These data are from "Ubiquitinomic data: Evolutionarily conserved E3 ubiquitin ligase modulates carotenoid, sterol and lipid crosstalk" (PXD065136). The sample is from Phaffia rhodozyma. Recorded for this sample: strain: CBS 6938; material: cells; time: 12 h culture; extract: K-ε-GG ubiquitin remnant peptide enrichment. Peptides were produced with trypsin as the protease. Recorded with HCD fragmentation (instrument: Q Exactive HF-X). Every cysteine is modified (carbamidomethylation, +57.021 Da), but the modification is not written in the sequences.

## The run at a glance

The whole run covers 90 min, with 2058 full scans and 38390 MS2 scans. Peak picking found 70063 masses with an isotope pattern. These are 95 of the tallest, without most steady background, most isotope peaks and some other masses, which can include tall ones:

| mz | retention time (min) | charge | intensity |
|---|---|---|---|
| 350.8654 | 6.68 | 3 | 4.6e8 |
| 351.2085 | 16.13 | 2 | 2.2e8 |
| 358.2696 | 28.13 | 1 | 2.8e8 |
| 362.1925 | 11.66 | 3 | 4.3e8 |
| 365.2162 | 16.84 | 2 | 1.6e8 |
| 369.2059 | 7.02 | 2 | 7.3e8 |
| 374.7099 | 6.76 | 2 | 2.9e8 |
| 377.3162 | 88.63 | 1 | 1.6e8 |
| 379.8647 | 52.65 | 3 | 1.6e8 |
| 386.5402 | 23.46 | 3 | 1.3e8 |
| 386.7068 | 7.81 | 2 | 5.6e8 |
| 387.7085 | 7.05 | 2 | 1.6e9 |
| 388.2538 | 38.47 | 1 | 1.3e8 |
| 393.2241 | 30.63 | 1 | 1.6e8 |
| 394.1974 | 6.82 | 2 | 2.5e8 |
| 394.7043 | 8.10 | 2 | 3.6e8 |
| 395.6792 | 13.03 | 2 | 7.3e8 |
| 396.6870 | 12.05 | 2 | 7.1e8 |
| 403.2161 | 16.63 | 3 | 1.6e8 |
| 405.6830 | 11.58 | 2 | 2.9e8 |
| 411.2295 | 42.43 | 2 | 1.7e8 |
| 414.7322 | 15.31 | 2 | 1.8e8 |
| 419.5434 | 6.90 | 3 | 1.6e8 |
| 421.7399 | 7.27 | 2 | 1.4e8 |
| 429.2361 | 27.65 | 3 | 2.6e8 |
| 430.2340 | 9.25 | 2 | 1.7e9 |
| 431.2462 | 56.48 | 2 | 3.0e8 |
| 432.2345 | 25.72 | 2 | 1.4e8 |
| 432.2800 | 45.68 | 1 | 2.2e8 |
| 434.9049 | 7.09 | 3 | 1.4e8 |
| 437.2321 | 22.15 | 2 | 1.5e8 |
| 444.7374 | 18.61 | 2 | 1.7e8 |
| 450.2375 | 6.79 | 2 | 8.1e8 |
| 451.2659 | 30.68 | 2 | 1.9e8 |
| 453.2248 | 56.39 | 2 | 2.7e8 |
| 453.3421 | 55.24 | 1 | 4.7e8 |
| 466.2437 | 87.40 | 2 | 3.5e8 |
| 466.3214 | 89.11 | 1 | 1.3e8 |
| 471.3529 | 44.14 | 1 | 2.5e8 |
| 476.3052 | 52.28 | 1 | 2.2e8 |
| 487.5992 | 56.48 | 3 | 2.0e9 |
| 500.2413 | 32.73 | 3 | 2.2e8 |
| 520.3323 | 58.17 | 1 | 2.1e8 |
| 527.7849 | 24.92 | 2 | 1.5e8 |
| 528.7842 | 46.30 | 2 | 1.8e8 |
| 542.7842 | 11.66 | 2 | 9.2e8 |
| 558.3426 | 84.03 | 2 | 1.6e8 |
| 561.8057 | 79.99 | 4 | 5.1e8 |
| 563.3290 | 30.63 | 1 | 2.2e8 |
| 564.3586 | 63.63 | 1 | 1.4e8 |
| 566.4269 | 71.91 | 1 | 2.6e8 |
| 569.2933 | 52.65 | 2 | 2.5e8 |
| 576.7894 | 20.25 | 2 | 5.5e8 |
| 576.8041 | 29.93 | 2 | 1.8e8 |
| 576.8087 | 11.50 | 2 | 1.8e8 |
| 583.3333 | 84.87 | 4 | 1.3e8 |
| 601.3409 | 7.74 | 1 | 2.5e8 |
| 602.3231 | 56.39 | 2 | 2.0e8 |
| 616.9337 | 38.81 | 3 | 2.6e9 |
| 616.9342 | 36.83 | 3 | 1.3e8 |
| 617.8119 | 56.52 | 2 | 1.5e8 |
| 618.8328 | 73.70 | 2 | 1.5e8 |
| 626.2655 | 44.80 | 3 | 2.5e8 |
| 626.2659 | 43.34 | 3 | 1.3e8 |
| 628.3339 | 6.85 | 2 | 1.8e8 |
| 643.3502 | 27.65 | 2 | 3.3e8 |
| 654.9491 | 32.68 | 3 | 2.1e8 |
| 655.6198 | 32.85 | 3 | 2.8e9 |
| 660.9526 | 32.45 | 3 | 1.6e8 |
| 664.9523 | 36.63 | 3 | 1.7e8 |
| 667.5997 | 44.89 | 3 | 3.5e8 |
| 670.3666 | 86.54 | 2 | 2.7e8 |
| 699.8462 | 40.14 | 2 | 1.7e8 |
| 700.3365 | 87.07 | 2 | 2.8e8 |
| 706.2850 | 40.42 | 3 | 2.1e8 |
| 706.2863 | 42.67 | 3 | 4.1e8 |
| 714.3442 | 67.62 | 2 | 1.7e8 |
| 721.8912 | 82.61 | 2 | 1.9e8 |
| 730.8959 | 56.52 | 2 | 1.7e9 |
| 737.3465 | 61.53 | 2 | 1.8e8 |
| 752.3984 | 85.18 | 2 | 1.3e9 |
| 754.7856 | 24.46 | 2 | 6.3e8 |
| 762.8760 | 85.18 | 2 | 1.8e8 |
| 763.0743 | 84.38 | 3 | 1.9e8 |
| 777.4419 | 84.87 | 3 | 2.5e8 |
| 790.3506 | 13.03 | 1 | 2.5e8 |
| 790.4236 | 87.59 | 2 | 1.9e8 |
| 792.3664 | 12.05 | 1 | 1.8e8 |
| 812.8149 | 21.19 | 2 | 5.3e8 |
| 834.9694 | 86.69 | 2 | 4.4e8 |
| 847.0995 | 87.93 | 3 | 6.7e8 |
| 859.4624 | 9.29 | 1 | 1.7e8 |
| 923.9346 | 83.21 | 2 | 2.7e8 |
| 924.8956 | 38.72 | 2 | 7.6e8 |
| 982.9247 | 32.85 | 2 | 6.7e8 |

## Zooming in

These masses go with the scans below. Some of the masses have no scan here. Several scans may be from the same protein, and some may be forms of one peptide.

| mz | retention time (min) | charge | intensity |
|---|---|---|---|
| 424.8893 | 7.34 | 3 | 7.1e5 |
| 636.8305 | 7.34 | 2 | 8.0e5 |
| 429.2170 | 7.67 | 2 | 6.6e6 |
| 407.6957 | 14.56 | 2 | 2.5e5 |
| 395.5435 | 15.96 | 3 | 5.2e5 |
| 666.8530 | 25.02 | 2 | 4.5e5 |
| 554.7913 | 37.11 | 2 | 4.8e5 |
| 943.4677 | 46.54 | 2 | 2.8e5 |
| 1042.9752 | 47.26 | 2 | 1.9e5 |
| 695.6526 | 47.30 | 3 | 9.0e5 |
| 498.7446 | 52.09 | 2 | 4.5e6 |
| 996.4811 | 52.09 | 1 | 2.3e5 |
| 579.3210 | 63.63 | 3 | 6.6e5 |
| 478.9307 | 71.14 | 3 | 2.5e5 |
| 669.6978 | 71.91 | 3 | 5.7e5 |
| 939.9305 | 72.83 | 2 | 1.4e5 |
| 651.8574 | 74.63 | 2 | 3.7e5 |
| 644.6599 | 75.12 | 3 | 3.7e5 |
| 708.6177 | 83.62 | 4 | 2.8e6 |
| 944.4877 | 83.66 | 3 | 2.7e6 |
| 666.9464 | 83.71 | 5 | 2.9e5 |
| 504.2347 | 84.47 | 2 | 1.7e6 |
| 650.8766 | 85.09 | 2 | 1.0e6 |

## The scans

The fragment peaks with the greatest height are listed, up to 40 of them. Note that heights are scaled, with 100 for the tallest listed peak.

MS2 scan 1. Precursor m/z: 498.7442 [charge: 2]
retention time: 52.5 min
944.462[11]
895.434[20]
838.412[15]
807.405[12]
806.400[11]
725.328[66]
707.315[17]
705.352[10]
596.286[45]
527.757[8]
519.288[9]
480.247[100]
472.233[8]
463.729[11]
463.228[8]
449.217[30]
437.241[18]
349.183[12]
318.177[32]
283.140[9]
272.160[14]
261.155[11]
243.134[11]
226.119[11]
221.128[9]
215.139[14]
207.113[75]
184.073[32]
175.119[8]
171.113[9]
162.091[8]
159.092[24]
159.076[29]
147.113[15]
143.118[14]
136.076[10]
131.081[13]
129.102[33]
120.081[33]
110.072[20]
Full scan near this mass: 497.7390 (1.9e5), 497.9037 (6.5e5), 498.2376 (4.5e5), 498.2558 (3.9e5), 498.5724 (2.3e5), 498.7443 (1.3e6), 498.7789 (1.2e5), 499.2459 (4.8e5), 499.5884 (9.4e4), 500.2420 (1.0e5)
Call: TGIEFMGNK (0.99)
Protein: Concanavalin A-like lectin/glucanase, subgroup (A0A0F7SFR5, Phaffia rhodozyma)
Assignments:
944.462[11] "?"
895.434[20] "y8"
838.412[15] "y7"
807.405[12] "?"
806.400[11] "?"
725.328[66] "y6"
707.315[17] "y6-H2O"
705.352[10] "?"
596.286[45] "y5"
527.757[8] "?"
519.288[9] "?"
480.247[100] "?"
472.233[8] "?"
463.729[11] "?"
463.228[8] "?"
449.217[30] "y4"
437.241[18] "?"
349.183[12] "?"
318.177[32] "y3"
283.140[9] "?"
272.160[14] "b3"
261.155[11] "y2"
243.134[11] "int(IE)"
226.119[11] "?"
221.128[9] "?"
215.139[14] "int(IE-CO)"
207.113[75] "?"
184.073[32] "?"
175.119[8] "?"
171.113[9] "int(GI)"
162.091[8] "?"
159.092[24] "?"
159.076[29] "b2"
147.113[15] "y1"
143.118[14] "int(GI-CO)"
136.076[10] "?"
131.081[13] "a2"
129.102[33] "y1-H2O"
120.081[33] "immonium F"
110.072[20] "?"
Looks chimeric with: SFWQHTGEGISSR, 3+, precursor 497.90. Ions: y1 175.119, y3 349.183, y5 519.288, y7 705.352, y8 806.400

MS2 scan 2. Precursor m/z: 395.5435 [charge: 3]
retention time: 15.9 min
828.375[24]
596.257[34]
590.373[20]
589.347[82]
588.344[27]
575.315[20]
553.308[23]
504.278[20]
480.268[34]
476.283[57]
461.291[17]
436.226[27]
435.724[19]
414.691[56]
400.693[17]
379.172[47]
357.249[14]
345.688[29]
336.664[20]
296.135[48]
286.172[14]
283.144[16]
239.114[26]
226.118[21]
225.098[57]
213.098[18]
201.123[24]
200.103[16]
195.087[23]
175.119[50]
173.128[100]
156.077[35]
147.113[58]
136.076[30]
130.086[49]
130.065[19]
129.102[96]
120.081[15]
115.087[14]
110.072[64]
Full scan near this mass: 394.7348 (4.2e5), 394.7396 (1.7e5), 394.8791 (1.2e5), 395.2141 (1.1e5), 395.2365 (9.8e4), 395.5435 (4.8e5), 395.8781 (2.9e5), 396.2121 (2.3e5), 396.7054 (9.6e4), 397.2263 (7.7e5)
Call: SHAWNLSNKK (0.99)
Protein: Ubiquitin-conjugating enzyme E2 6 (A0A0F7ST71, Phaffia rhodozyma)
Assignments:
828.375[24] "?"
596.257[34] "b5"
590.373[20] "?"
589.347[82] "?"
588.344[27] "?"
575.315[20] "?"
553.308[23] "?"
504.278[20] "?"
480.268[34] "?"
476.283[57] "y4"
461.291[17] "?"
436.226[27] "?"
435.724[19] "?"
414.691[56] "?"
400.693[17] "?"
379.172[47] "?"
357.249[14] "?"
345.688[29] "?"
336.664[20] "?"
296.135[48] "b3"
286.172[14] "?"
283.144[16] "?"
239.114[26] "?"
226.118[21] "?"
225.098[57] "b2"
213.098[18] "?"
201.123[24] "?"
200.103[16] "?"
195.087[23] "?"
175.119[50] "?"
173.128[100] "?"
156.077[35] "?"
147.113[58] "y1"
136.076[30] "?"
130.086[49] "y1-NH3"
130.065[19] "?"
129.102[96] "y1-H2O"
120.081[15] "?"
115.087[14] "?"
110.072[64] "immonium H"

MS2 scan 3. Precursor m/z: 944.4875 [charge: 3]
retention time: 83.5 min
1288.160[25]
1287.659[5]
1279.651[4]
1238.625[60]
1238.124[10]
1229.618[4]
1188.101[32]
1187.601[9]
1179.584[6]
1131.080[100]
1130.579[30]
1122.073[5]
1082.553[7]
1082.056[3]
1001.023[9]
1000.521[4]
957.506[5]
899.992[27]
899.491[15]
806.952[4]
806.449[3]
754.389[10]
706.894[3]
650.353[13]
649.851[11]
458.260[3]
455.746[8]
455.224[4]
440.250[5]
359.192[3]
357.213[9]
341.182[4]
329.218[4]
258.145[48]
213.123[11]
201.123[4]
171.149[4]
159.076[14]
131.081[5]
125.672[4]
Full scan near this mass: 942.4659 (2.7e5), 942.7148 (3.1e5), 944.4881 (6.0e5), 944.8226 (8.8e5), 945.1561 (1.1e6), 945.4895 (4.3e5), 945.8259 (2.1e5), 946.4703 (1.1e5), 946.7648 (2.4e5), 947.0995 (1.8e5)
Call: SAVVTNPYSDWSLLPYKPSNPSRPR (0.90)
Protein: Concanavalin A-like lectin/glucanase, subgroup (A0A0F7SFR5, Phaffia rhodozyma)
Assignments:
1288.160[25] "?"
1287.659[5] "y22++"
1279.651[4] "?"
1238.625[60] "?"
1238.124[10] "y21++"
1229.618[4] "y21-NH3++"
1188.101[32] "?"
1187.601[9] "y20++"
1179.584[6] "?"
1131.080[100] "?"
1130.579[30] "y19++"
1122.073[5] "y19-NH3++"
1082.553[7] "y18++ M+1"
1082.056[3] "y18++"
1001.023[9] "y17++ M+1"
1000.521[4] "y17++"
957.506[5] "?"
899.992[27] "y15++ M+1"
899.491[15] "y15++"
806.952[4] "y14++ M+1"
806.449[3] "y14++"
754.389[10] "?"
706.894[3] "?"
650.353[13] "y11++ M+1"
649.851[11] "y11++"
458.260[3] "b5"
455.746[8] "y8++"
455.224[4] "?"
440.250[5] "b5-H2O"
359.192[3] "?"
357.213[9] "b4"
341.182[4] "?"
329.218[4] "a4"
258.145[48] "b3"
213.123[11] "?"
201.123[4] "?"
171.149[4] "?"
159.076[14] "b2"
131.081[5] "a2"
125.672[4] "?"

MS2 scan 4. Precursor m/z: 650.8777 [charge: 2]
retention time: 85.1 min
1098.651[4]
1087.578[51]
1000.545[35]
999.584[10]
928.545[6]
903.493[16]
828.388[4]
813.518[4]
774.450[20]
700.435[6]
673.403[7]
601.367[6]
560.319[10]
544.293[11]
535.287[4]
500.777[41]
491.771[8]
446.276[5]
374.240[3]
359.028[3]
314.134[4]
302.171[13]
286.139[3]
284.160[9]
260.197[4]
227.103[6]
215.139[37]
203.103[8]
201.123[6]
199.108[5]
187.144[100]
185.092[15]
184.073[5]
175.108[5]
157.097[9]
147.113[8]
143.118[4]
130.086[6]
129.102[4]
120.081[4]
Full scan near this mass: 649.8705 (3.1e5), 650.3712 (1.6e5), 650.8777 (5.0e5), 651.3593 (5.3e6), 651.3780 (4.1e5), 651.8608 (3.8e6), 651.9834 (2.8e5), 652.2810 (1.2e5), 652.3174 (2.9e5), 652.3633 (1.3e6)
Call: TTVADLVNLNIK (0.99)
Protein: 3-hydroxy-3-methylglutaryl coenzyme A reductase (A0A0F7STK7, Phaffia rhodozyma)
Assignments:
1098.651[4] "y10"
1087.578[51] "?"
1000.545[35] "?"
999.584[10] "y9"
928.545[6] "y8"
903.493[16] "?"
828.388[4] "?"
813.518[4] "y7"
774.450[20] "?"
700.435[6] "y6"
673.403[7] "?"
601.367[6] "y5"
560.319[10] "?"
544.293[11] "?"
535.287[4] "?"
500.777[41] "?"
491.771[8] "?"
446.276[5] "?"
374.240[3] "y3"
359.028[3] "?"
314.134[4] "?"
302.171[13] "b3"
286.139[3] "int(VAD)"
284.160[9] "b3-H2O"
260.197[4] "y2"
227.103[6] "?"
215.139[37] "?"
203.103[8] "b2"
201.123[6] "?"
199.108[5] "?"
187.144[100] "?"
185.092[15] "b2-H2O"
184.073[5] "?"
175.108[5] "a2"
157.097[9] "?"
147.113[8] "y1"
143.118[4] "?"
130.086[6] "y1-NH3"
129.102[4] "y1-H2O"
120.081[4] "?"
Looks chimeric with: TISPETLNWLK, 2+, precursor 651.36. Ions: b2 215.139, y3 446.276, y4 560.319, y5 673.403, y6 774.450, y7 903.493, y8 1000.545, y9 1087.578

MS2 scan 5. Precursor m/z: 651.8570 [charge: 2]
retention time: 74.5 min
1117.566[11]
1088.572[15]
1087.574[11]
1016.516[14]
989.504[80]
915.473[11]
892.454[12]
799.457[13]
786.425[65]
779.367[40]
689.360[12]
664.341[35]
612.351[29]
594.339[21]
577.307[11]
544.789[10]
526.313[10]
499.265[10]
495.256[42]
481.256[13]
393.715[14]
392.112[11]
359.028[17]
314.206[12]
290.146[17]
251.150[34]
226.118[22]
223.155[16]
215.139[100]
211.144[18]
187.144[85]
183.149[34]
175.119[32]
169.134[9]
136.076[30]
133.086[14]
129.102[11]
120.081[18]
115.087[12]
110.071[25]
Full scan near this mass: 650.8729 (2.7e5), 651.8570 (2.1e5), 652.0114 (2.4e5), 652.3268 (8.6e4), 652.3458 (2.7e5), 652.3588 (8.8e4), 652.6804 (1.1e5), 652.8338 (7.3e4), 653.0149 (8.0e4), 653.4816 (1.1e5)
Call: TIVPIDSPTFGR (0.99)
Protein: Phosphatidylserine decarboxylase (A0A0F7SRG2, Phaffia rhodozyma)
Assignments:
1117.566[11] "?"
1088.572[15] "y10"
1087.574[11] "?"
1016.516[14] "?"
989.504[80] "y9"
915.473[11] "?"
892.454[12] "y8"
799.457[13] "?"
786.425[65] "?"
779.367[40] "y7"
689.360[12] "?"
664.341[35] "y6"
612.351[29] "?"
594.339[21] "?"
577.307[11] "y5"
544.789[10] "y10++"
526.313[10] "?"
499.265[10] "?"
495.256[42] "y9++"
481.256[13] "?"
393.715[14] "?"
392.112[11] "?"
359.028[17] "?"
314.206[12] "b3"
290.146[17] "?"
251.150[34] "?"
226.118[22] "?"
223.155[16] "?"
215.139[100] "b2"
211.144[18] "int(PI)"
187.144[85] "a2"
183.149[34] "int(PI-CO)"
175.119[32] "y1"
169.134[9] "?"
136.076[30] "?"
133.086[14] "?"
129.102[11] "?"
120.081[18] "immonium F"
115.087[12] "?"
110.071[25] "?"
Looks chimeric with: HLFTIPQTTEPYTHLR, 3+, precursor 652.01. Ions: b2 251.150, b4 499.265, b5 612.351, y6 786.425, y7 915.473, y8 1016.516, y9 1117.566

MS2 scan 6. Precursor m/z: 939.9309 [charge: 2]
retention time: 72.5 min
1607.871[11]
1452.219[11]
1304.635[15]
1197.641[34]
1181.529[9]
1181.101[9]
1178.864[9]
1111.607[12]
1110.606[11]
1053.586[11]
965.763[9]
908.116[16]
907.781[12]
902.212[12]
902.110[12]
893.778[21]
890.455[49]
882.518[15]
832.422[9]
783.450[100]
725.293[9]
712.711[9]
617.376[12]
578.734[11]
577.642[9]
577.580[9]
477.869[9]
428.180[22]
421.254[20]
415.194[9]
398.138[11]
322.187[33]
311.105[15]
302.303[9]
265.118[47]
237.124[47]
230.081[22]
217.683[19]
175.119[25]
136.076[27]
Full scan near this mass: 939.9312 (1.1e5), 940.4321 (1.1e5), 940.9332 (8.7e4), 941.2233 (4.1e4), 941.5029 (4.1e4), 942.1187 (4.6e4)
Call: unknown

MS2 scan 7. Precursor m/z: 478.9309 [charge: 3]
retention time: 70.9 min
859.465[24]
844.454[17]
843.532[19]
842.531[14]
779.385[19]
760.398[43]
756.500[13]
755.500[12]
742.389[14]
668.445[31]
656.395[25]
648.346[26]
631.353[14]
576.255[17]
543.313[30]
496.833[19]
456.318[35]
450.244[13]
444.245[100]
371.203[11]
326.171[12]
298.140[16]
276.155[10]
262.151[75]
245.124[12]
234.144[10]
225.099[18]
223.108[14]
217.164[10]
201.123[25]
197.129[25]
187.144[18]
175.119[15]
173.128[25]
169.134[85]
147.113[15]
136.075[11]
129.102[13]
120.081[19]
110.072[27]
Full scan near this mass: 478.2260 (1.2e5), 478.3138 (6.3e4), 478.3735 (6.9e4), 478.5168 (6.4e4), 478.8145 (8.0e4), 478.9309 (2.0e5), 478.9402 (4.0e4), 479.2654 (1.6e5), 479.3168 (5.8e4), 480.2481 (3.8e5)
Call: HSGPVLGMLVPAEK (0.99)
Protein: Concanavalin A-like lectin/glucanase, subgroup (A0A0F7SFR5, Phaffia rhodozyma)
Assignments:
859.465[24] "?"
844.454[17] "y8"
843.532[19] "?"
842.531[14] "?"
779.385[19] "b8"
760.398[43] "?"
756.500[13] "?"
755.500[12] "?"
742.389[14] "?"
668.445[31] "?"
656.395[25] "y6"
648.346[26] "b7"
631.353[14] "?"
576.255[17] "?"
543.313[30] "y5"
496.833[19] "?"
456.318[35] "?"
450.244[13] "?"
444.245[100] "y4"
371.203[11] "?"
326.171[12] "?"
298.140[16] "int(PAE)"
276.155[10] "y2"
262.151[75] "?"
245.124[12] "?"
234.144[10] "?"
225.099[18] "b2"
223.108[14] "?"
217.164[10] "?"
201.123[25] "?"
197.129[25] "?"
187.144[18] "?"
175.119[15] "?"
173.128[25] "?"
169.134[85] "?"
147.113[15] "y1"
136.075[11] "?"
129.102[13] "y1-H2O"
120.081[19] "?"
110.072[27] "immonium H"

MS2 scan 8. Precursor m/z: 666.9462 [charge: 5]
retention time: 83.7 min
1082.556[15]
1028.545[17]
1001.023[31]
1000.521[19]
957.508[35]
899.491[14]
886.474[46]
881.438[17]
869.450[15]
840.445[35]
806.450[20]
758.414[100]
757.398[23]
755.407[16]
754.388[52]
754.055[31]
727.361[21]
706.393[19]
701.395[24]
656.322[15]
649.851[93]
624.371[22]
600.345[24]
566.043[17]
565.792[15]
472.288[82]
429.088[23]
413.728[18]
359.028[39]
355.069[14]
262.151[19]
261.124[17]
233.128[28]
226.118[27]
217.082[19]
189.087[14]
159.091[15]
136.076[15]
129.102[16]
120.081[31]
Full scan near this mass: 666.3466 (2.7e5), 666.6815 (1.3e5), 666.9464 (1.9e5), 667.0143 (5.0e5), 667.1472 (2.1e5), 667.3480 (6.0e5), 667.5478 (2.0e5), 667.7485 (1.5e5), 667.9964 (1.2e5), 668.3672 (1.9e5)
Relative to scan 3, this peptide measures about 499.25 Da heavier. The peaks in common include that scan's y11++, y14++, y15++ and y17++. Moved by the same mass: that scan's b3 to 757.398 (b6 here), b5 to 957.508 (b8 here).
Call: AWK(gg)SAVVTNPYSDWSLLPYKPSNPSRPR (0.90)
Protein: Concanavalin A-like lectin/glucanase, subgroup (A0A0F7SFR5, Phaffia rhodozyma)
Assignments:
1082.556[15] "?"
1028.545[17] "?"
1001.023[31] "y17++ M+1"
1000.521[19] "y17++"
957.508[35] "b8"
899.491[14] "y15++"
886.474[46] "?"
881.438[17] "?"
869.450[15] "?"
840.445[35] "?"
806.450[20] "y14++"
758.414[100] "?"
757.398[23] "b6"
755.407[16] "?"
754.388[52] "y19+++ M+1"
754.055[31] "y19+++"
727.361[21] "?"
706.393[19] "y12++"
701.395[24] "?"
656.322[15] "?"
649.851[93] "y11++"
624.371[22] "?"
600.345[24] "?"
566.043[17] "?"
565.792[15] "?"
472.288[82] "?"
429.088[23] "?"
413.728[18] "?"
359.028[39] "?"
355.069[14] "?"
262.151[19] "?"
261.124[17] "?"
233.128[28] "?"
226.118[27] "?"
217.082[19] "?"
189.087[14] "?"
159.091[15] "immonium W"
136.076[15] "immonium Y"
129.102[16] "?"
120.081[31] "?"

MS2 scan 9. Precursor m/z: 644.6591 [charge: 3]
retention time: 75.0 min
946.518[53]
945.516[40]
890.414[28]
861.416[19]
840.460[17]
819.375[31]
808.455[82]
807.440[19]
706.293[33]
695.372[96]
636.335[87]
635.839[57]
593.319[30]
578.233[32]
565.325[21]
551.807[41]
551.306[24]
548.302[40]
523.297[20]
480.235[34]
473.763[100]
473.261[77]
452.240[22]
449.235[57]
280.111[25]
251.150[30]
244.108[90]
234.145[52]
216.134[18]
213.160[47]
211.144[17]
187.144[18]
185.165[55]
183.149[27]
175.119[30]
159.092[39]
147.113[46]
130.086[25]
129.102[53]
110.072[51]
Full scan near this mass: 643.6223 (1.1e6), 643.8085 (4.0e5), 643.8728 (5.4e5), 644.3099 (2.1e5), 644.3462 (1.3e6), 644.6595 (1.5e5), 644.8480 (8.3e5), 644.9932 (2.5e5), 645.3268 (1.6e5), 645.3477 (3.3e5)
Call: IPPYSLEK(gg)ALQNCER (0.90)
Protein: 3-hydroxy-3-methylglutaryl coenzyme A reductase (A0A0F7STK7, Phaffia rhodozyma)
Assignments:
946.518[53] "?"
945.516[40] "?"
890.414[28] "y7"
861.416[19] "y13++"
840.460[17] "?"
819.375[31] "y6"
808.455[82] "?"
807.440[19] "?"
706.293[33] "y5"
695.372[96] "?"
636.335[87] "?"
635.839[57] "?"
593.319[30] "?"
578.233[32] "y4"
565.325[21] "?"
551.807[41] "?"
551.306[24] "?"
548.302[40] "?"
523.297[20] "?"
480.235[34] "?"
473.763[100] "?"
473.261[77] "?"
452.240[22] "?"
449.235[57] "?"
280.111[25] "?"
251.150[30] "?"
244.108[90] "?"
234.145[52] "?"
216.134[18] "?"
213.160[47] "?"
211.144[17] "b2"
187.144[18] "?"
185.165[55] "?"
183.149[27] "a2"
175.119[30] "y1"
159.092[39] "?"
147.113[46] "?"
130.086[25] "?"
129.102[53] "?"
110.072[51] "?"
Looks chimeric with: WGVHLFVGGTSK, 2+, precursor 644.35. Ions: y1 147.113, y2 234.145, b2 244.108, y5 449.235, b4 480.235, y6 548.302, b5 593.319, y7 695.372, y8 808.455, y9 945.516

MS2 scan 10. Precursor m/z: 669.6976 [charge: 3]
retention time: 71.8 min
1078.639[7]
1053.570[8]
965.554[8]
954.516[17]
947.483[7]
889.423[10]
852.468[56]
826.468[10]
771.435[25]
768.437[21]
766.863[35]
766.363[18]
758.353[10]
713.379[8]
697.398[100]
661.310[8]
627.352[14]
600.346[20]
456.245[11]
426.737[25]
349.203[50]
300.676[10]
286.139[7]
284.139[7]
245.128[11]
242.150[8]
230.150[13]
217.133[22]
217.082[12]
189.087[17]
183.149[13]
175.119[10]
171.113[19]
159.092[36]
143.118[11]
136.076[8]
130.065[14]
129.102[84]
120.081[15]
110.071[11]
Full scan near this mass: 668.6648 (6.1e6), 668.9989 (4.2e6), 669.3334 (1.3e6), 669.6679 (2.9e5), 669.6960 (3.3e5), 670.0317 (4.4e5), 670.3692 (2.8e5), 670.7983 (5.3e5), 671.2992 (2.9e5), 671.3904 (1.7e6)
Call: VAANK(gg)VDIQWAPPVAASR (0.90)
Protein: 3-hydroxy-3-methylglutaryl coenzyme A reductase (A0A0F7STK7, Phaffia rhodozyma)
Assignments:
1078.639[7] "?"
1053.570[8] "b9"
965.554[8] "?"
954.516[17] "y9"
947.483[7] "?"
889.423[10] "?"
852.468[56] "?"
826.468[10] "?"
771.435[25] "?"
768.437[21] "y8"
766.863[35] "?"
766.363[18] "?"
758.353[10] "?"
713.379[8] "?"
697.398[100] "b6"
661.310[8] "?"
627.352[14] "?"
600.346[20] "y6"
456.245[11] "int(VDIQ)"
426.737[25] "?"
349.203[50] "b6++"
300.676[10] "y6++"
286.139[7] "?"
284.139[7] "?"
245.128[11] "?"
242.150[8] "b3"
230.150[13] "?"
217.133[22] "?"
217.082[12] "?"
189.087[17] "?"
183.149[13] "?"
175.119[10] "y1"
171.113[19] "b2"
159.092[36] "immonium W"
143.118[11] "a2"
136.076[8] "?"
130.065[14] "?"
129.102[84] "?"
120.081[15] "?"
110.071[11] "?"

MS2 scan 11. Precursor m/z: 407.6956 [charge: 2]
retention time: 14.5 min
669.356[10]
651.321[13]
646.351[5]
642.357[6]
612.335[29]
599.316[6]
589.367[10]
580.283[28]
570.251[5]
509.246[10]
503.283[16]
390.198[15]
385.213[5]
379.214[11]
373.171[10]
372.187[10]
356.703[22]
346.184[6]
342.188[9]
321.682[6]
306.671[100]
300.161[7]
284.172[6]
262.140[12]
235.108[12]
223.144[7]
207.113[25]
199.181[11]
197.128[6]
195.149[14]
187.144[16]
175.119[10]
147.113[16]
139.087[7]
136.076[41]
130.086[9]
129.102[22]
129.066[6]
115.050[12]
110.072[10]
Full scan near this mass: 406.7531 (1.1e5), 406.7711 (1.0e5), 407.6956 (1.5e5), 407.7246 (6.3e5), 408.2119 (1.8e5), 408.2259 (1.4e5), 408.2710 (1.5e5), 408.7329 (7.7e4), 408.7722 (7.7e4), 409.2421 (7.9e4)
Call: YAAYGNR (0.99)
Protein: Mitochondrial fission process protein 1 (A0A0F7SEE1, Phaffia rhodozyma)
Assignments:
669.356[10] "?"
651.321[13] "y6"
646.351[5] "?"
642.357[6] "?"
612.335[29] "?"
599.316[6] "?"
589.367[10] "?"
580.283[28] "y5"
570.251[5] "?"
509.246[10] "y4"
503.283[16] "?"
390.198[15] "?"
385.213[5] "?"
379.214[11] "?"
373.171[10] "?"
372.187[10] "?"
356.703[22] "?"
346.184[6] "y3"
342.188[9] "?"
321.682[6] "?"
306.671[100] "?"
300.161[7] "?"
284.172[6] "?"
262.140[12] "?"
235.108[12] "b2"
223.144[7] "?"
207.113[25] "a2"
199.181[11] "?"
197.128[6] "?"
195.149[14] "?"
187.144[16] "?"
175.119[10] "y1"
147.113[16] "?"
139.087[7] "?"
136.076[41] "immonium Y"
130.086[9] "?"
129.102[22] "?"
129.066[6] "?"
115.050[12] "?"
110.072[10] "?"

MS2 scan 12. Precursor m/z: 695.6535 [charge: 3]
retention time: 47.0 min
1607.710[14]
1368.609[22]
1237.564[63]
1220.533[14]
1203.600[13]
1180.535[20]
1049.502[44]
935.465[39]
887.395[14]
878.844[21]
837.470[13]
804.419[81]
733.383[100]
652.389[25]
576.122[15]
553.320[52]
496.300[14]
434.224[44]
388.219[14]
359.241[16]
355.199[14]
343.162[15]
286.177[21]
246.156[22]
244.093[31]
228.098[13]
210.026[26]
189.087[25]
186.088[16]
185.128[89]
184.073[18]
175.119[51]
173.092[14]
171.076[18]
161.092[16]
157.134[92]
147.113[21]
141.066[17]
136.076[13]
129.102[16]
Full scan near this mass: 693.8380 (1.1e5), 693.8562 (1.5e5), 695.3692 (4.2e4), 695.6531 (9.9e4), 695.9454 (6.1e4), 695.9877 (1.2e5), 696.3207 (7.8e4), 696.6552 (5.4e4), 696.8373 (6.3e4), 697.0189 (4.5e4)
Call: LATSTGDAMGMNMAGK(gg)GTEK (0.99)
Protein: 3-hydroxy-3-methylglutaryl coenzyme A reductase (A0A0F7STK7, Phaffia rhodozyma)
Assignments:
1607.710[14] "?"
1368.609[22] "y12"
1237.564[63] "y11"
1220.533[14] "y11-NH3"
1203.600[13] "?"
1180.535[20] "y10"
1049.502[44] "y9"
935.465[39] "y8"
887.395[14] "b10-H2O"
878.844[21] "?"
837.470[13] "?"
804.419[81] "y7"
733.383[100] "y6"
652.389[25] "?"
576.122[15] "?"
553.320[52] "?"
496.300[14] "?"
434.224[44] "y4"
388.219[14] "?"
359.241[16] "?"
355.199[14] "b4-H2O"
343.162[15] "?"
286.177[21] "b3"
246.156[22] "?"
244.093[31] "int(GDA)"
228.098[13] "?"
210.026[26] "?"
189.087[25] "int(TS)"
186.088[16] "?"
185.128[89] "b2"
184.073[18] "?"
175.119[51] "?"
173.092[14] "int(AT)"
171.076[18] "int(TS-H2O)"
161.092[16] "int(TS-CO)"
157.134[92] "a2"
147.113[21] "y1"
141.066[17] "?"
136.076[13] "?"
129.102[16] "y1-H2O"

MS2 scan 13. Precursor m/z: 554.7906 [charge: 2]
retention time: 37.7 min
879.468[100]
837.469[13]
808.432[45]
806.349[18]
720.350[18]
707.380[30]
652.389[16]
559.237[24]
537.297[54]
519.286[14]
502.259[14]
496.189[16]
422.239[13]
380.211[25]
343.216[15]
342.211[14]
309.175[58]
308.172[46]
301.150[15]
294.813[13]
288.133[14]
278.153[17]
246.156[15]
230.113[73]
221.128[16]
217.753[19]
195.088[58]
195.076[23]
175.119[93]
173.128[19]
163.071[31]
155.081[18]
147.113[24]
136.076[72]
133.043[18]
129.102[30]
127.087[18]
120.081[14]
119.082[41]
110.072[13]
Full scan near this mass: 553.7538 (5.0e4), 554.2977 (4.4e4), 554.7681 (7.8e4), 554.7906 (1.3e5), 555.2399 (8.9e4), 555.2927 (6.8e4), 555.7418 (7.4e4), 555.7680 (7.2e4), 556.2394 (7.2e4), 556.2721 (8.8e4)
Call: TQATGSIQFR (0.90)
Protein: Phosphatidylserine decarboxylase (A0A0F7SRG2, Phaffia rhodozyma)
Assignments:
879.468[100] "y8"
837.469[13] "?"
808.432[45] "y7"
806.349[18] "?"
720.350[18] "?"
707.380[30] "y6"
652.389[16] "?"
559.237[24] "?"
537.297[54] "?"
519.286[14] "?"
502.259[14] "?"
496.189[16] "?"
422.239[13] "?"
380.211[25] "?"
343.216[15] "?"
342.211[14] "?"
309.175[58] "?"
308.172[46] "?"
301.150[15] "b3"
294.813[13] "?"
288.133[14] "?"
278.153[17] "?"
246.156[15] "?"
230.113[73] "b2"
221.128[16] "?"
217.753[19] "?"
195.088[58] "?"
195.076[23] "?"
175.119[93] "y1"
173.128[19] "?"
163.071[31] "?"
155.081[18] "?"
147.113[24] "?"
136.076[72] "?"
133.043[18] "?"
129.102[30] "?"
127.087[18] "?"
120.081[14] "immonium F"
119.082[41] "?"
110.072[13] "?"

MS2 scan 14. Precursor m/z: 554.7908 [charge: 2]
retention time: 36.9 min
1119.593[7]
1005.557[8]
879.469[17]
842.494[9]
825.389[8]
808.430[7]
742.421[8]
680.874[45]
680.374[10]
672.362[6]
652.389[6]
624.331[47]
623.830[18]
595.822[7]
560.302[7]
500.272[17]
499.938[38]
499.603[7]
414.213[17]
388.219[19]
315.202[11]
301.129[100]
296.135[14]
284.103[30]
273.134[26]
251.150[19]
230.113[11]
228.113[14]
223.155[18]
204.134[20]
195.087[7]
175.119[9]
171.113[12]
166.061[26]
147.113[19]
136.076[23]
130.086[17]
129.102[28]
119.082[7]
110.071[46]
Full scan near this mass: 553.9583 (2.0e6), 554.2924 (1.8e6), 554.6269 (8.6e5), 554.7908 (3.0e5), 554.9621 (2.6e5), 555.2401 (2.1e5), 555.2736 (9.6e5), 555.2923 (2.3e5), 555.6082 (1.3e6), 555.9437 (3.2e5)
Same precursor as scan 13. Recurring here: scan 13's b2, y1, y7 and y8.
Call: TQATGSIQFR (0.90)
Protein: Phosphatidylserine decarboxylase (A0A0F7SRG2, Phaffia rhodozyma)
Assignments:
1119.593[7] "?"
1005.557[8] "?"
879.469[17] "y8"
842.494[9] "?"
825.389[8] "?"
808.430[7] "y7"
742.421[8] "?"
680.874[45] "?"
680.374[10] "?"
672.362[6] "?"
652.389[6] "?"
624.331[47] "?"
623.830[18] "?"
595.822[7] "?"
560.302[7] "?"
500.272[17] "?"
499.938[38] "?"
499.603[7] "?"
414.213[17] "?"
388.219[19] "?"
315.202[11] "?"
301.129[100] "?"
296.135[14] "?"
284.103[30] "?"
273.134[26] "?"
251.150[19] "?"
230.113[11] "b2"
228.113[14] "?"
223.155[18] "?"
204.134[20] "?"
195.087[7] "?"
175.119[9] "y1"
171.113[12] "?"
166.061[26] "?"
147.113[19] "?"
136.076[23] "?"
130.086[17] "?"
129.102[28] "?"
119.082[7] "?"
110.071[46] "?"

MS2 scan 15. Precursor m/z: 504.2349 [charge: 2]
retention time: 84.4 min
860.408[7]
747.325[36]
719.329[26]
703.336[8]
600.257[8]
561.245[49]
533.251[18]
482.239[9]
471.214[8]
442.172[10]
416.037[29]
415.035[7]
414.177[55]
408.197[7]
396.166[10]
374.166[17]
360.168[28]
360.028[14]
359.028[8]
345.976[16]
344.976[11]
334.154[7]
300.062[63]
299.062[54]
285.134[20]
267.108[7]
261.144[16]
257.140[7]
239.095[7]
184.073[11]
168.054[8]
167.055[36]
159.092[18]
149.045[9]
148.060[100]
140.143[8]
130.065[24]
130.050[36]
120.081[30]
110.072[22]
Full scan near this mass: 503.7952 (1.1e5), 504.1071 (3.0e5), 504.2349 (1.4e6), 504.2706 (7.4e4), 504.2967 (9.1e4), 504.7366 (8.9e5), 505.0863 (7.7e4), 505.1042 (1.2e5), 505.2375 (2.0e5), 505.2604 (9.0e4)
Call: FEHFWIE (0.95)
Protein: Concanavalin A-like lectin/glucanase, subgroup (A0A0F7SFR5, Phaffia rhodozyma)
Assignments:
860.408[7] "b6"
747.325[36] "b5"
719.329[26] "a5"
703.336[8] "?"
600.257[8] "int(EHFW)"
561.245[49] "b4"
533.251[18] "a4"
482.239[9] "?"
471.214[8] "int(HFW)"
442.172[10] "?"
416.037[29] "?"
415.035[7] "?"
414.177[55] "b3"
408.197[7] "?"
396.166[10] "b3-H2O"
374.166[17] "b5++"
360.168[28] "?"
360.028[14] "?"
359.028[8] "?"
345.976[16] "?"
344.976[11] "?"
334.154[7] "int(FW)"
300.062[63] "?"
299.062[54] "?"
285.134[20] "int(HF)"
267.108[7] "int(EH)"
261.144[16] "y2"
257.140[7] "int(HF-CO)"
239.095[7] "?"
184.073[11] "?"
168.054[8] "?"
167.055[36] "?"
159.092[18] "immonium W"
149.045[9] "?"
148.060[100] "y1"
140.143[8] "?"
130.065[24] "?"
130.050[36] "y1-H2O"
120.081[30] "immonium F"
110.072[22] "immonium H"

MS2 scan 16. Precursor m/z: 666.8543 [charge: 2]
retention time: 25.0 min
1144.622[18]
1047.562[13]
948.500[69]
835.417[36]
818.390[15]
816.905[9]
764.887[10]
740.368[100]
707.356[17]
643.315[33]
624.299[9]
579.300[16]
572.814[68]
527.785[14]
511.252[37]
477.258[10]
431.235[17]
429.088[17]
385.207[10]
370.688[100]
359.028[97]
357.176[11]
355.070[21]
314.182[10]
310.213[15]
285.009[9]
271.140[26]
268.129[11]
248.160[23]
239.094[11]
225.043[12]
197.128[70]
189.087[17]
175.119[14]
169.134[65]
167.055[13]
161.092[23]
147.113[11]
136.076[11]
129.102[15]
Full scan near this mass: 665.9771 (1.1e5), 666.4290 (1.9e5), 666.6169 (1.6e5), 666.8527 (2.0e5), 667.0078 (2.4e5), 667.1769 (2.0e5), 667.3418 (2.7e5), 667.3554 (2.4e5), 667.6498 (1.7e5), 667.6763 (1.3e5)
Call: TSPVIQQTTETK (0.99)
Protein: Predicted N6-adenine methylase involved in transcription regulation (A0A0F7SYQ4, Phaffia rhodozyma)
Assignments:
1144.622[18] "y10"
1047.562[13] "y9"
948.500[69] "y8"
835.417[36] "y7"
818.390[15] "y7-NH3"
816.905[9] "?"
764.887[10] "?"
740.368[100] "?"
707.356[17] "y6"
643.315[33] "?"
624.299[9] "?"
579.300[16] "y5"
572.814[68] "y10++"
527.785[14] "?"
511.252[37] "?"
477.258[10] "?"
431.235[17] "?"
429.088[17] "?"
385.207[10] "b4"
370.688[100] "?"
359.028[97] "?"
357.176[11] "?"
355.070[21] "?"
314.182[10] "?"
310.213[15] "int(PVI)"
285.009[9] "?"
271.140[26] "?"
268.129[11] "b3-H2O"
248.160[23] "y2"
239.094[11] "?"
225.043[12] "?"
197.128[70] "?"
189.087[17] "b2"
175.119[14] "?"
169.134[65] "?"
167.055[13] "?"
161.092[23] "a2"
147.113[11] "y1"
136.076[11] "?"
129.102[15] "y1-H2O"

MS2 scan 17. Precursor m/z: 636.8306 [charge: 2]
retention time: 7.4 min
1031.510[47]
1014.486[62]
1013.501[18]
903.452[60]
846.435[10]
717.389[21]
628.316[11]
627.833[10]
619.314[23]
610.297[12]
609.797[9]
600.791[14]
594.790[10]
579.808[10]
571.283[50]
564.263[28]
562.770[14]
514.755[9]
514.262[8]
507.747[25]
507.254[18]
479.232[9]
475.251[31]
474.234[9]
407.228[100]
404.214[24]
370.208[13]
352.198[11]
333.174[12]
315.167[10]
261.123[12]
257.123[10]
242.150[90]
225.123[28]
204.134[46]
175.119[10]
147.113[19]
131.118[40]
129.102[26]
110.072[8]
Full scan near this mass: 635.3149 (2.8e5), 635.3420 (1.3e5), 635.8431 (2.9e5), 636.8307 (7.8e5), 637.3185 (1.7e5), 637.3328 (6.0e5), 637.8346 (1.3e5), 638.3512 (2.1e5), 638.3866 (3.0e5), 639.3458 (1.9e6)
Call: IQQGEK(gg)AAEGK (0.99)
Protein: Mitochondrial fission process protein 1 (A0A0F7SEE1, Phaffia rhodozyma)
Assignments:
1031.510[47] "y9"
1014.486[62] "y9-NH3"
1013.501[18] "y9-H2O"
903.452[60] "y8"
846.435[10] "y7"
717.389[21] "y6"
628.316[11] "precursor-NH3++"
627.833[10] "?"
619.314[23] "?"
610.297[12] "?"
609.797[9] "?"
600.791[14] "?"
594.790[10] "?"
579.808[10] "?"
571.283[50] "y10-H2O++"
564.263[28] "?"
562.770[14] "?"
514.755[9] "?"
514.262[8] "int(EK(gg)AA)"
507.747[25] "y9-NH3++"
507.254[18] "y9-H2O++"
479.232[9] "?"
475.251[31] "y5"
474.234[9] "?"
407.228[100] "?"
404.214[24] "y4"
370.208[13] "b3"
352.198[11] "b3-H2O"
333.174[12] "y3"
315.167[10] "y3-H2O"
261.123[12] "?"
257.123[10] "int(QQ)"
242.150[90] "b2"
225.123[28] "b2-NH3"
204.134[46] "y2"
175.119[10] "?"
147.113[19] "y1"
131.118[40] "?"
129.102[26] "y1-H2O"
110.072[8] "?"

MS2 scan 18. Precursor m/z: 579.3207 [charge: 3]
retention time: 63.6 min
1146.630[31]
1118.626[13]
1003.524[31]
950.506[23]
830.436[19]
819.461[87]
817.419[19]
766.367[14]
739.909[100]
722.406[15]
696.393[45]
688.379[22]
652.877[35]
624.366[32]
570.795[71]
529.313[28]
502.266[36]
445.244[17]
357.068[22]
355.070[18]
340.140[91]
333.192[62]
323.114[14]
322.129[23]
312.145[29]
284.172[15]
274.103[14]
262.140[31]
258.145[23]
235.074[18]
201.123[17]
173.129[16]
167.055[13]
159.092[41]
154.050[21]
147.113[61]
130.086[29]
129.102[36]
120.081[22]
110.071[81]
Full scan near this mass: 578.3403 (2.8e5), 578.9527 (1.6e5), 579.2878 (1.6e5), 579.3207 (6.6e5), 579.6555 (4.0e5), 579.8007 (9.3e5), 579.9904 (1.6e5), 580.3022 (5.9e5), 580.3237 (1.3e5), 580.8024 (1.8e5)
Call: SGISSGPPARPTVPVWK (0.90)
Protein: 3-hydroxy-3-methylglutaryl coenzyme A reductase (A0A0F7STK7, Phaffia rhodozyma)
Assignments:
1146.630[31] "?"
1118.626[13] "?"
1003.524[31] "?"
950.506[23] "?"
830.436[19] "?"
819.461[87] "?"
817.419[19] "?"
766.367[14] "?"
739.909[100] "y14++"
722.406[15] "?"
696.393[45] "y13++"
688.379[22] "?"
652.877[35] "y12++"
624.366[32] "y11++"
570.795[71] "?"
529.313[28] "y4"
502.266[36] "?"
445.244[17] "?"
357.068[22] "?"
355.070[18] "?"
340.140[91] "?"
333.192[62] "y2"
323.114[14] "?"
322.129[23] "?"
312.145[29] "?"
284.172[15] "?"
274.103[14] "?"
262.140[31] "?"
258.145[23] "b3"
235.074[18] "?"
201.123[17] "?"
173.129[16] "?"
167.055[13] "?"
159.092[41] "immonium W"
154.050[21] "?"
147.113[61] "y1"
130.086[29] "y1-NH3"
129.102[36] "y1-H2O"
120.081[22] "?"
110.071[81] "?"

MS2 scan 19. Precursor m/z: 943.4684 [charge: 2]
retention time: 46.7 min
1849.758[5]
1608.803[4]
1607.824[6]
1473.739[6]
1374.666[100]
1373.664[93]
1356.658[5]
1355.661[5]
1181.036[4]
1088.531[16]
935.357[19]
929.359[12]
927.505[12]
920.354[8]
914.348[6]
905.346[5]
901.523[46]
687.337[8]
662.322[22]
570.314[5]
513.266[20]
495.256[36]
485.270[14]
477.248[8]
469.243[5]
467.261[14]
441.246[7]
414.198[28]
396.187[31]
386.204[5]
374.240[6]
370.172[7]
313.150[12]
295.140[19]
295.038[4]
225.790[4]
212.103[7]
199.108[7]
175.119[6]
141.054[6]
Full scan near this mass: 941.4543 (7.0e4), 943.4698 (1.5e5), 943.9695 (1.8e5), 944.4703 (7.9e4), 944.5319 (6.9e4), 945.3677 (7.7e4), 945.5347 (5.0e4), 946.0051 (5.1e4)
Call: TPNTVPSTPTIDGQSTNR (0.90)
Protein: 3-hydroxy-3-methylglutaryl coenzyme A reductase (A0A0F7STK7, Phaffia rhodozyma)
Assignments:
1849.758[5] "?"
1608.803[4] "?"
1607.824[6] "?"
1473.739[6] "?"
1374.666[100] "y13 M+1"
1373.664[93] "y13"
1356.658[5] "y13-H2O M+1"
1355.661[5] "y13-H2O"
1181.036[4] "?"
1088.531[16] "y10"
935.357[19] "?"
929.359[12] "?"
927.505[12] "?"
920.354[8] "?"
914.348[6] "?"
905.346[5] "?"
901.523[46] "?"
687.337[8] "y13++"
662.322[22] "y6"
570.314[5] "?"
513.266[20] "b5"
495.256[36] "b5-H2O"
485.270[14] "a5"
477.248[8] "?"
469.243[5] "?"
467.261[14] "?"
441.246[7] "?"
414.198[28] "b4"
396.187[31] "b4-H2O"
386.204[5] "a4"
374.240[6] "?"
370.172[7] "?"
313.150[12] "b3"
295.140[19] "b3-H2O"
295.038[4] "?"
225.790[4] "?"
212.103[7] "int(PN)"
199.108[7] "b2"
175.119[6] "y1"
141.054[6] "?"

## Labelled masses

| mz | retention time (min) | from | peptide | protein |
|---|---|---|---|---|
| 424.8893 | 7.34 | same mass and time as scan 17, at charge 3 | IQQGEK(gg)AAEGK | Mitochondrial fission process protein 1 (A0A0F7SEE1) |
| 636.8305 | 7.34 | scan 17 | IQQGEK(gg)AAEGK | Mitochondrial fission process protein 1 (A0A0F7SEE1) |
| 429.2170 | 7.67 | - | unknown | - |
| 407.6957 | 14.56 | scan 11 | YAAYGNR | Mitochondrial fission process protein 1 (A0A0F7SEE1) |
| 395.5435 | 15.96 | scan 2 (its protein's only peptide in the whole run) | SHAWNLSNKK | Ubiquitin-conjugating enzyme E2 6 (A0A0F7ST71) (rests on one peptide) |
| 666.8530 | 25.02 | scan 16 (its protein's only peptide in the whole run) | TSPVIQQTTETK | Predicted N6-adenine methylase involved in transcription regulation (A0A0F7SYQ4) (rests on one peptide) |
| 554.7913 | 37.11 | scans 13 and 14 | TQATGSIQFR | Phosphatidylserine decarboxylase (A0A0F7SRG2) |
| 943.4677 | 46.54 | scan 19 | TPNTVPSTPTIDGQSTNR | 3-hydroxy-3-methylglutaryl coenzyme A reductase (A0A0F7STK7) |
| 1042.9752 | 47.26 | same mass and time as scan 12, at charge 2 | LATSTGDAMGMNMAGK(gg)GTEK | 3-hydroxy-3-methylglutaryl coenzyme A reductase (A0A0F7STK7) |
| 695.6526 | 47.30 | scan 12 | LATSTGDAMGMNMAGK(gg)GTEK | 3-hydroxy-3-methylglutaryl coenzyme A reductase (A0A0F7STK7) |
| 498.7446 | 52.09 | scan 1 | TGIEFMGNK | Concanavalin A-like lectin/glucanase, subgroup (A0A0F7SFR5) |
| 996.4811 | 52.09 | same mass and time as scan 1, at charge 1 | TGIEFMGNK | Concanavalin A-like lectin/glucanase, subgroup (A0A0F7SFR5) |
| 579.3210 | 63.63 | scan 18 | SGISSGPPARPTVPVWK | 3-hydroxy-3-methylglutaryl coenzyme A reductase (A0A0F7STK7) |
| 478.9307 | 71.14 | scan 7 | HSGPVLGMLVPAEK | Concanavalin A-like lectin/glucanase, subgroup (A0A0F7SFR5) |
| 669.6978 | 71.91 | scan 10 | VAANK(gg)VDIQWAPPVAASR | 3-hydroxy-3-methylglutaryl coenzyme A reductase (A0A0F7STK7) |
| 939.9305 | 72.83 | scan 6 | unknown | - |
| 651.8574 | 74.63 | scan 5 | TIVPIDSPTFGR | Phosphatidylserine decarboxylase (A0A0F7SRG2) |
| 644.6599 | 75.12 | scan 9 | IPPYSLEK(gg)ALQNCER | 3-hydroxy-3-methylglutaryl coenzyme A reductase (A0A0F7STK7) |
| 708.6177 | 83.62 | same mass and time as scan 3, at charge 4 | SAVVTNPYSDWSLLPYKPSNPSRPR | Concanavalin A-like lectin/glucanase, subgroup (A0A0F7SFR5) |
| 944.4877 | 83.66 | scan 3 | SAVVTNPYSDWSLLPYKPSNPSRPR | Concanavalin A-like lectin/glucanase, subgroup (A0A0F7SFR5) |
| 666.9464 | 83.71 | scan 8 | AWK(gg)SAVVTNPYSDWSLLPYKPSNPSRPR | Concanavalin A-like lectin/glucanase, subgroup (A0A0F7SFR5) |
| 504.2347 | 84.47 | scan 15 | FEHFWIE | Concanavalin A-like lectin/glucanase, subgroup (A0A0F7SFR5) |
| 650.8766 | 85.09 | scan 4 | TTVADLVNLNIK | 3-hydroxy-3-methylglutaryl coenzyme A reductase (A0A0F7STK7) |

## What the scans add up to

- Scans 1, 3, 7, 8 and 15: 5 peptides of Concanavalin A-like lectin/glucanase, subgroup (A0A0F7SFR5, Phaffia rhodozyma). These scans cover residues 54-67, 118-154 and 221-227 of its 227 residues.
- Scans 4, 9, 10, 12, 18 and 19: 6 peptides of 3-hydroxy-3-methylglutaryl coenzyme A reductase (A0A0F7STK7, Phaffia rhodozyma). These scans cover residues 203-220, 304-338, 663-677, 835-854 and 911-922 of its 1131 residues.
- Scans 5, 13 and 14: 2 peptides of Phosphatidylserine decarboxylase (A0A0F7SRG2, Phaffia rhodozyma). These scans cover residues 169-178 and 959-970 of its 1068 residues.
- Scans 11 and 17: 2 peptides of Mitochondrial fission process protein 1 (A0A0F7SEE1, Phaffia rhodozyma). These scans cover residues 23-33 and 51-57 of its 226 residues.